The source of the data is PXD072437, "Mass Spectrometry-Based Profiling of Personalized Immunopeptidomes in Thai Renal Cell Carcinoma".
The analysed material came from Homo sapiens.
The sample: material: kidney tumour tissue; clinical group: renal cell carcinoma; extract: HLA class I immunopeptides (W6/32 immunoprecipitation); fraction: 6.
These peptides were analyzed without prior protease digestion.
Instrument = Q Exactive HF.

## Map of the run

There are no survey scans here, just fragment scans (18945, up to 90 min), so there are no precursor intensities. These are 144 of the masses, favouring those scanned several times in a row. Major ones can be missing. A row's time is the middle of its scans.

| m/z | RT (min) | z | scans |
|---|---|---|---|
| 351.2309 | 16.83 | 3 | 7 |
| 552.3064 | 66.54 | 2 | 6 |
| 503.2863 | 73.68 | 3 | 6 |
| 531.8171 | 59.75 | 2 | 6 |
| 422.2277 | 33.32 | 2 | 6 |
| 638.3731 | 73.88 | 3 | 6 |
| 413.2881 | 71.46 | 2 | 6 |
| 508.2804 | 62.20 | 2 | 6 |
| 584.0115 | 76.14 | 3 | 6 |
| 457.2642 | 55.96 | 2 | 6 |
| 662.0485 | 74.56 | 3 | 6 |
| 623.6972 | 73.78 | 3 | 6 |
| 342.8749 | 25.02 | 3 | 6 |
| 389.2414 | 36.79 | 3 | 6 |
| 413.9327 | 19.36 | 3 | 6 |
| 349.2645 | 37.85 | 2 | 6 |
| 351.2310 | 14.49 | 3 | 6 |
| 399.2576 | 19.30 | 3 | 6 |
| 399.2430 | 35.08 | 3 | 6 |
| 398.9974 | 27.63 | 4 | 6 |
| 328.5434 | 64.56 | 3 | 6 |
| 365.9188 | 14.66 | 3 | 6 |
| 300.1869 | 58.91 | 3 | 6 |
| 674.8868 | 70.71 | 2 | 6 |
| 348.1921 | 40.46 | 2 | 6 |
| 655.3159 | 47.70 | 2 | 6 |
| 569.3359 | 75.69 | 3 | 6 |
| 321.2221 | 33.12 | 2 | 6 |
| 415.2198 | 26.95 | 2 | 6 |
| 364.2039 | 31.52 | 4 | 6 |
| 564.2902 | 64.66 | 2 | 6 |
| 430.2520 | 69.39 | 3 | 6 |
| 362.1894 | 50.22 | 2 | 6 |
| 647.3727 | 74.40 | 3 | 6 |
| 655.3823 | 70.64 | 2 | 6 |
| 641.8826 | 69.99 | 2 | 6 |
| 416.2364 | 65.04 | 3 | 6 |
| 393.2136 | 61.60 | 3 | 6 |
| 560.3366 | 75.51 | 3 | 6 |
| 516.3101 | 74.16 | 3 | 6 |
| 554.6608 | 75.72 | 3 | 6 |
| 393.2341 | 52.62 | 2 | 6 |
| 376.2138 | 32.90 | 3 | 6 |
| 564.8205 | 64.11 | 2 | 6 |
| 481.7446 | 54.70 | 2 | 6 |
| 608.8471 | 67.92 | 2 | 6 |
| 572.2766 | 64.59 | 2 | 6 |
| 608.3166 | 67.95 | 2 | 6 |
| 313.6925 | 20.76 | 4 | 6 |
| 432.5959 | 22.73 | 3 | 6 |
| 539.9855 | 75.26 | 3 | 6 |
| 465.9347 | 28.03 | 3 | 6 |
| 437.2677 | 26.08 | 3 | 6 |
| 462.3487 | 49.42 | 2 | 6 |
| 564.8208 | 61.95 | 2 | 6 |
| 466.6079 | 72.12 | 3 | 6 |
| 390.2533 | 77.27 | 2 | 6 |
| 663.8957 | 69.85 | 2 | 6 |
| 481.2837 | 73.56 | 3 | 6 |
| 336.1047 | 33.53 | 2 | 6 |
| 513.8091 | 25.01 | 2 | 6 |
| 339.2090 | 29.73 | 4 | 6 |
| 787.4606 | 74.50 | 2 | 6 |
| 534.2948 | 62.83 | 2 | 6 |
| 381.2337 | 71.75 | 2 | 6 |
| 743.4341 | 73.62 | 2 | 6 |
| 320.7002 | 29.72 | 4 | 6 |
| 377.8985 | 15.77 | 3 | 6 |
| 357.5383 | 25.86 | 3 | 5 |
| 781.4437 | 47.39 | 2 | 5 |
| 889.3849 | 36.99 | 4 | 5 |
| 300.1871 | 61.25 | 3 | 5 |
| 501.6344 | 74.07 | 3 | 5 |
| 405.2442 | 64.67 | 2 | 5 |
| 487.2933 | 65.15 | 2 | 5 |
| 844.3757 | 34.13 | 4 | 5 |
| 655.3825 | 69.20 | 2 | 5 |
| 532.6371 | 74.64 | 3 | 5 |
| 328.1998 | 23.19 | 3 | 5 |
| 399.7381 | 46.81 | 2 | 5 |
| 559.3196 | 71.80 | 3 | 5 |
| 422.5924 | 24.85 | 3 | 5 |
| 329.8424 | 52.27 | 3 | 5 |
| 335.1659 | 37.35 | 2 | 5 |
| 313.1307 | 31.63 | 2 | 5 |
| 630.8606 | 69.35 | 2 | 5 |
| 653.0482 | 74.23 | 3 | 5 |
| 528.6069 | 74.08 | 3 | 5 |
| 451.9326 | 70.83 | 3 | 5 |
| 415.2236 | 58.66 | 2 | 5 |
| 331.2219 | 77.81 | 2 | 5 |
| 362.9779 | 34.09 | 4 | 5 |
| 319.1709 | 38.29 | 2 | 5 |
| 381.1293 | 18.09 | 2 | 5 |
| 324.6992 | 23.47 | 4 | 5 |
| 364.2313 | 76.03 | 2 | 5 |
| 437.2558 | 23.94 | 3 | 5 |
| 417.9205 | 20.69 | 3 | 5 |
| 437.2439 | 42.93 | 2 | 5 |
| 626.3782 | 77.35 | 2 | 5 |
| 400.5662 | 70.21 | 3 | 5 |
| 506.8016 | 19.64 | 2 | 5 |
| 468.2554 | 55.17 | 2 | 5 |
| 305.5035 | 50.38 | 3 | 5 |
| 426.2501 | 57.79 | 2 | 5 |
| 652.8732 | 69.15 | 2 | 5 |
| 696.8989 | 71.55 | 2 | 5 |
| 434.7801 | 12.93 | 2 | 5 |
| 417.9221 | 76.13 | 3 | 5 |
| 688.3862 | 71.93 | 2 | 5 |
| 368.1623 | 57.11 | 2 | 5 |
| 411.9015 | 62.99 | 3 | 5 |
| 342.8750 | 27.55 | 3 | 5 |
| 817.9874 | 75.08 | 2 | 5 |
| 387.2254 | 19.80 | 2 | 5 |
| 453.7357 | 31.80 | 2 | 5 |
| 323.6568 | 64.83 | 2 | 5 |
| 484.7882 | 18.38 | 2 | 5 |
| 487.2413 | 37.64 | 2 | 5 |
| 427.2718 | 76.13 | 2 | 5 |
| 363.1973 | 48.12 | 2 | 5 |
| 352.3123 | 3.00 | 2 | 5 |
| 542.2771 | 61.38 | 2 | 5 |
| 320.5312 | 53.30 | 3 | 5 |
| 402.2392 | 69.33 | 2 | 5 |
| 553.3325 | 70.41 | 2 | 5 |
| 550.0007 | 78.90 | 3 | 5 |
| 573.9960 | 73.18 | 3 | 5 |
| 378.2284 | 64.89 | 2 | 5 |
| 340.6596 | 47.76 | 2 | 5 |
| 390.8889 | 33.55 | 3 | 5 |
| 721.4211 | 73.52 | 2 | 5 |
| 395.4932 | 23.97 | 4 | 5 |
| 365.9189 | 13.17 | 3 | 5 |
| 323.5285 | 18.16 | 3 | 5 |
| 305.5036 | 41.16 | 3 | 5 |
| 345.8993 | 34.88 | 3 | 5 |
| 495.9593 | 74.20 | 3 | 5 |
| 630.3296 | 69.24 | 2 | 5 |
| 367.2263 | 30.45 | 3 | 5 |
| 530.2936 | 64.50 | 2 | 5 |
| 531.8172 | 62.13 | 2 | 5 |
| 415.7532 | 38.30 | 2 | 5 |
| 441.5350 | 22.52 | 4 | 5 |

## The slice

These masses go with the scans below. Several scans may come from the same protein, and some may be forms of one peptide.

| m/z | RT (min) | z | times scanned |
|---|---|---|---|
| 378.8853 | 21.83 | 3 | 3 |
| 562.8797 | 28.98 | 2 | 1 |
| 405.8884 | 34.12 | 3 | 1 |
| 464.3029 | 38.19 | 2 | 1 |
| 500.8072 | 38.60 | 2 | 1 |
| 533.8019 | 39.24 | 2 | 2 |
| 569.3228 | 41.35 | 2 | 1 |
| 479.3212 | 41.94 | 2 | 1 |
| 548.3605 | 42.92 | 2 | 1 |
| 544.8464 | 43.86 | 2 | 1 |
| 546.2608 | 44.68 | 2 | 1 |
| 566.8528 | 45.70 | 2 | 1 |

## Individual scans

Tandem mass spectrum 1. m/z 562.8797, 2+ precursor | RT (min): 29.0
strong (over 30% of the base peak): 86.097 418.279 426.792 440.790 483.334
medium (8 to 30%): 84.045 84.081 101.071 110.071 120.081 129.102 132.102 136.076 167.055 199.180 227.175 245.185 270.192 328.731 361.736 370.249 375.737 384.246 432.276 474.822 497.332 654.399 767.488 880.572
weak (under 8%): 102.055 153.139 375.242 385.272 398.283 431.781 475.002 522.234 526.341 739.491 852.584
Identified fragments: 132.102 y1 +I | 245.185 y2 +L | 270.192 b2 +RI | 398.283 b3 +K | 526.341 b4 +Q | 654.399 b5 +Q | 767.488 b6 +L | 384.246 b6++ | 880.572 b7 +L | 440.790 b7++ | 497.332 b8++ +L | 227.175 y2-H2O | 375.242 b6-H2O++ | 375.737 b6-NH3++ | 431.781 b7-H2O++ | 432.276 b7-NH3++ | 739.491 a6 | 84.045 immonium Q-NH3 | 84.081 immonium K-NH3 | 86.097 immonium L/I | 101.071 immonium Q
Leading candidate: RIKQQLLLI (98%)

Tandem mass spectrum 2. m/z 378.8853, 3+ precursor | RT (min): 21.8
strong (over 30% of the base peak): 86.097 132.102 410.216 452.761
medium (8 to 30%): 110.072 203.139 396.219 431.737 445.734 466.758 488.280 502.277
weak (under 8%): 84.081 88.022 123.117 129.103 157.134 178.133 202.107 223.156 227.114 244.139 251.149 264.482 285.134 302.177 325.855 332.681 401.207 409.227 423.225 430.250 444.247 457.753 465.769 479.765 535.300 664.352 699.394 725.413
Identified fragments: 132.102 y1 +L | 203.139 y2 +A | 244.139 b2 +SR | 535.300 b4 +YK | 410.216 b6++ +FH | 466.758 b7++ +L | 502.277 b8++ +A | 227.114 b2-NH3 | 664.352 b5-H2O | 332.681 b5-H2O++ | 401.207 b6-H2O++ | 457.753 b7-H2O++ | 223.156 internal HL-CO | 251.149 internal HL | 285.134 internal FH | 84.081 immonium K-NH3 | 86.097 immonium L/I | 110.072 immonium H
Leading candidate: SRYKFHLAL (99%)

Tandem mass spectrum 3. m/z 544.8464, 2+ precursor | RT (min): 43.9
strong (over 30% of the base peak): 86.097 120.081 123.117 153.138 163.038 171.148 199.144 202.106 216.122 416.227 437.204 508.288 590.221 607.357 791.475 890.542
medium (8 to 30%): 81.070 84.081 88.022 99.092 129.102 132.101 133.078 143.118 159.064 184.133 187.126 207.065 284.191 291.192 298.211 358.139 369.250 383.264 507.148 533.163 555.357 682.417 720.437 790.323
Identified fragments: 508.288 y4 | 607.357 y5 +V | 720.437 y6 +I | 791.475 y7 +A | 890.542 y8 +V | 199.144 b2 +VV | 298.211 b3 +V | 369.250 b4 +A | 171.148 a2 | 383.264 internal VVAI | 86.097 immonium L/I
Leading candidate: VVVAIVGLYR (99%)

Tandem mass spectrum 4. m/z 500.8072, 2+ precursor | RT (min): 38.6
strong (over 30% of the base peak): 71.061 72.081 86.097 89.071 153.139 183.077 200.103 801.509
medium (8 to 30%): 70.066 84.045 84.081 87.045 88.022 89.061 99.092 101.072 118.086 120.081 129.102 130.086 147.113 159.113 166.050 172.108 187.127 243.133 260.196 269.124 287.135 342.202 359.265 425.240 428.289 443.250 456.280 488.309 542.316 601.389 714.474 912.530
Identified fragments: 147.113 y1 +K | 260.196 y2 +L | 359.265 y3 +V | 488.309 y4 +E | 601.389 y5 +L | 714.474 y6 +I | 801.509 y7 +S | 200.103 b2 +AQ | 287.135 b3 +S | 129.102 y1-H2O | 130.086 y1-NH3 | 912.530 y8-NH3 | 456.280 y8-H2O++ | 183.077 b2-NH3 | 269.124 b3-H2O | 172.108 a2 | 243.133 internal LE | 342.202 internal LEV | 443.250 internal SILE | 72.081 immonium V | 84.045 immonium E-H2O | 84.081 immonium K-NH3 | 86.097 immonium L/I | 101.072 immonium Q
Leading candidate: AQSILEVLK (99%)

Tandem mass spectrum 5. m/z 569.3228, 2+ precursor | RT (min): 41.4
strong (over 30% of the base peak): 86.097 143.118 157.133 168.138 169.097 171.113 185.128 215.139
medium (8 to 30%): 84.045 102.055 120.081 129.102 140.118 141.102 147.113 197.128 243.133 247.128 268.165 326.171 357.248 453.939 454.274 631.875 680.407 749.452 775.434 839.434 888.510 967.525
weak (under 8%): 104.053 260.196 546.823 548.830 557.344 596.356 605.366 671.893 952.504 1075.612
Identified fragments: 147.113 y1 +K | 260.196 y2 +L | 749.452 y6 | 967.525 y8 +SM | 171.113 b2 +AV | 129.102 y1-H2O | 143.118 a2 | 86.097 immonium L/I | 104.053 immonium M
Leading candidate: AVSMLNVYLK (90%)

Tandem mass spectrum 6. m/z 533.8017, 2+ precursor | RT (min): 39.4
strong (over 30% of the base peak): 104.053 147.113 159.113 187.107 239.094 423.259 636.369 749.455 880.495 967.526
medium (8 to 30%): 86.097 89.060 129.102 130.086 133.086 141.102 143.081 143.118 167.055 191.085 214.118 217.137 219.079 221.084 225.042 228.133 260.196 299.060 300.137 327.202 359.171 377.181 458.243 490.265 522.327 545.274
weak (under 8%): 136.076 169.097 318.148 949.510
Relative to scan 5, the neutral mass is about 71.04 Da lighter. Shared peaks include that scan's y1, y2, y6 and y8.
Identified fragments: 147.113 y1 +K | 260.196 y2 +L | 423.259 y3 +Y | 522.327 y4 +V | 636.369 y5 +N | 749.455 y6 +L | 880.495 y7 +M | 967.526 y8 +S | 187.107 b2 +VS | 318.148 b3 +M | 545.274 b5 +LN | 129.102 y1-H2O | 130.086 y1-NH3 | 949.510 y8-H2O | 169.097 b2-H2O | 300.137 b3-H2O | 159.113 a2 | 191.085 internal SM-CO | 214.118 internal NV | 219.079 internal SM | 228.133 internal LN | 327.202 internal LNV | 359.171 internal MLN | 377.181 internal NVY | 458.243 internal MLNV | 490.265 internal LNVY | 86.097 immonium L/I | 104.053 immonium M | 136.076 immonium Y
Leading candidate: VSMLNVYLK (99%)

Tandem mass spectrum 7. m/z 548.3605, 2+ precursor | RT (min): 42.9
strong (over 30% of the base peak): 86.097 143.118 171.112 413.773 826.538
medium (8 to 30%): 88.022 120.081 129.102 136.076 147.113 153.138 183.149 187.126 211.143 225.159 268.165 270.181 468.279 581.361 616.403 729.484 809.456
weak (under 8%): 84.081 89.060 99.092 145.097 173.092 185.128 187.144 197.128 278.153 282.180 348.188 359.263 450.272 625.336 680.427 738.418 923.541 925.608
Identified fragments: 147.113 y1 +K | 359.263 y3 +IV | 616.403 y6 +ASV | 729.484 y7 +L | 826.538 y8 +P | 413.773 y8++ | 925.608 y9 +V | 171.112 b2 +AV | 270.181 b3 +V | 129.102 y1-H2O | 143.118 a2 | 183.149 internal PL-CO | 185.128 internal LA | 197.128 internal VP | 211.143 internal PL | 282.180 internal PLA | 468.279 internal PLASV | 581.361 internal PLASVI | 84.081 immonium K-NH3 | 86.097 immonium L/I
Leading candidate: AVVPLASVIVK (99%)

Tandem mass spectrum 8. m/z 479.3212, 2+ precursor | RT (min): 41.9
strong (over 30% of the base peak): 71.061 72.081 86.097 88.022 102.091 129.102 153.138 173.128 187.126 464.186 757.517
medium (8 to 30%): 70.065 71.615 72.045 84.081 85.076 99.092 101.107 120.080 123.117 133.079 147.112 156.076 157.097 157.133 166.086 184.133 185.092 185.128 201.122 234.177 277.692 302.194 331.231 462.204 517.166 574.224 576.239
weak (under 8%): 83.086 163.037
Identified fragments: 147.112 y1 +K | 331.231 y3 +AL | 757.517 y7 | 201.122 b2 +TV | 129.102 y1-H2O | 173.128 a2 | 72.081 immonium V | 84.081 immonium K-NH3 | 86.097 immonium L/I | 101.107 immonium K
Leading candidate: TVTLLVALK (75%); alternatively another sequence or form (25%)

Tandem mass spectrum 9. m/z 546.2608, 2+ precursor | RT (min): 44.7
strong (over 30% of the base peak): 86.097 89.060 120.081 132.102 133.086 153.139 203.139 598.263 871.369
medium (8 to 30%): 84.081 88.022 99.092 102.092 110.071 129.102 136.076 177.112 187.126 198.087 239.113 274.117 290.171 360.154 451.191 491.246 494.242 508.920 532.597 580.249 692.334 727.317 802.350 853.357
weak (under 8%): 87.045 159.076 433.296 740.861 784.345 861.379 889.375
Identified fragments: 132.102 y1 +L | 203.139 y2 +A | 290.171 y3 +S | 239.113 b2 +HT | 451.191 b4 +PD | 598.263 b5 +F | 802.350 b7 +FG | 889.375 b8 +S | 580.249 b5-H2O | 727.317 b6-H2O | 784.345 b7-H2O | 871.369 b8-H2O | 159.076 internal SA | 360.154 internal PDF | 86.097 immonium L/I | 110.071 immonium H | 120.081 immonium F
Leading candidate: HTPDFFGSAL (99%)

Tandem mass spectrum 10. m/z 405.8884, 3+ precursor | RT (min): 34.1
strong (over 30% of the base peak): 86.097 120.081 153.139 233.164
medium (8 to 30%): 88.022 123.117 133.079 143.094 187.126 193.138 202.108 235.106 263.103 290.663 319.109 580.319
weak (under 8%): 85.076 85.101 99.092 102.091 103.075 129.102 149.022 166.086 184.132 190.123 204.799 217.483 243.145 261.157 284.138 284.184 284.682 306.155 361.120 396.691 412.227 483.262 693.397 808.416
Identified fragments: 412.227 y3 +HQK | 483.262 y4 +A | 580.319 y5 +P | 290.663 y5++ | 693.397 y6 +L | 808.416 y7 +D | 261.157 b2 +FI | 129.102 y1-H2O | 243.145 b2-H2O | 233.164 a2 | 235.106 internal FD-CO | 263.103 internal FD | 306.155 internal PAH | 86.097 immonium L/I | 120.081 immonium F
Leading candidate: FIFDLPAHQK (99%)

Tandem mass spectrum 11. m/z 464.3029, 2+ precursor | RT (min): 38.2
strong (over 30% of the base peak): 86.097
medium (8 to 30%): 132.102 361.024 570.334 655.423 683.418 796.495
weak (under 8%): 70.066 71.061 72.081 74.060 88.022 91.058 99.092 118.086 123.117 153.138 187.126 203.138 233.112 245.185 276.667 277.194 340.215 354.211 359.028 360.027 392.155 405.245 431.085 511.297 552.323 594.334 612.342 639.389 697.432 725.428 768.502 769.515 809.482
Identified fragments: 132.102 y1 +I | 245.185 y2 +L | 570.334 b6 | 683.418 b7 +L | 796.495 b8 +L | 552.323 b6-H2O | 276.667 b6-H2O++ | 655.423 a7 | 768.502 a8 | 74.060 immonium T | 86.097 immonium L/I
Leading candidate: RLAGATLLI (65%); alternatively another sequence or form (35%)

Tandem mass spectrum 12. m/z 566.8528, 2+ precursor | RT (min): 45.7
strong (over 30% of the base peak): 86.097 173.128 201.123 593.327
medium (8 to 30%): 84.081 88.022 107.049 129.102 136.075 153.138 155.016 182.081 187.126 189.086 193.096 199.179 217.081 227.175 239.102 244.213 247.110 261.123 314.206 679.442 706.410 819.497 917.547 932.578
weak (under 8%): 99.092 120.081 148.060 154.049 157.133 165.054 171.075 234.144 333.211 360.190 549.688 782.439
Identified fragments: 234.144 y2 +SK | 333.211 y3 +V | 593.327 y5 +PY | 706.410 y6 +L | 819.497 y7 +L | 932.578 y8 +I | 201.123 b2 +TV | 314.206 b3 +I | 129.102 y1-H2O | 173.128 a2 | 199.179 internal IL-CO | 227.175 internal IL | 261.123 internal PY | 360.190 internal PYV | 84.081 immonium K-NH3 | 86.097 immonium L/I | 136.075 immonium Y
Leading candidate: TVILLPYVSK (99%)

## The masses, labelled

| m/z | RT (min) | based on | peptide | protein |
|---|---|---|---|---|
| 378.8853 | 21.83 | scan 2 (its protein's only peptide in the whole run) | SRYKFHLAL | FUT11 (rests on one peptide) |
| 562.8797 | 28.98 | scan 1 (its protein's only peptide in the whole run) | RIKQQLLLI | COG7 (rests on one peptide) |
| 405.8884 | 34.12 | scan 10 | FIFDLPAHQK | GBP5 |
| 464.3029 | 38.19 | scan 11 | RLAGATLLI (uncertain) | - |
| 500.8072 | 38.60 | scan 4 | AQSILEVLK | ZZEF1 |
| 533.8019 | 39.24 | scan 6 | VSMLNVYLK | COX6A1 |
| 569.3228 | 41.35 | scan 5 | AVSMLNVYLK | COX6A1 |
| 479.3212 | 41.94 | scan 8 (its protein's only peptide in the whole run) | TVTLLVALK (uncertain) | PPP2CA (or a close relative), if the peptide is right (rests on one peptide) |
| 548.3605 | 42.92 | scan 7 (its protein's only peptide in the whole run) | AVVPLASVIVK | INTS13 (rests on one peptide) |
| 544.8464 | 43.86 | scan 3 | VVVAIVGLYR | GBP5 (or a close relative) |
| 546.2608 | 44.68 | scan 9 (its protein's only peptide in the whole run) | HTPDFFGSAL | ITGA5 (rests on one peptide) |
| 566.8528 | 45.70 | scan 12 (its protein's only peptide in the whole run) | TVILLPYVSK | TMEM175 (rests on one peptide) |

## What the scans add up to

- Scans 3 and 10: 2 peptides of Guanylate-binding protein 5 (GBP5, Q96PP8). These scans cover residues 39-48 and 234-243 of its 586 residues. 1 of the peptides could also come from a close relative.
- Scans 5 and 6: 2 peptides of Cytochrome c oxidase subunit 6A1, mitochondrial (COX6A1, P12074). These scans cover residues 51-60 of its 109 residues.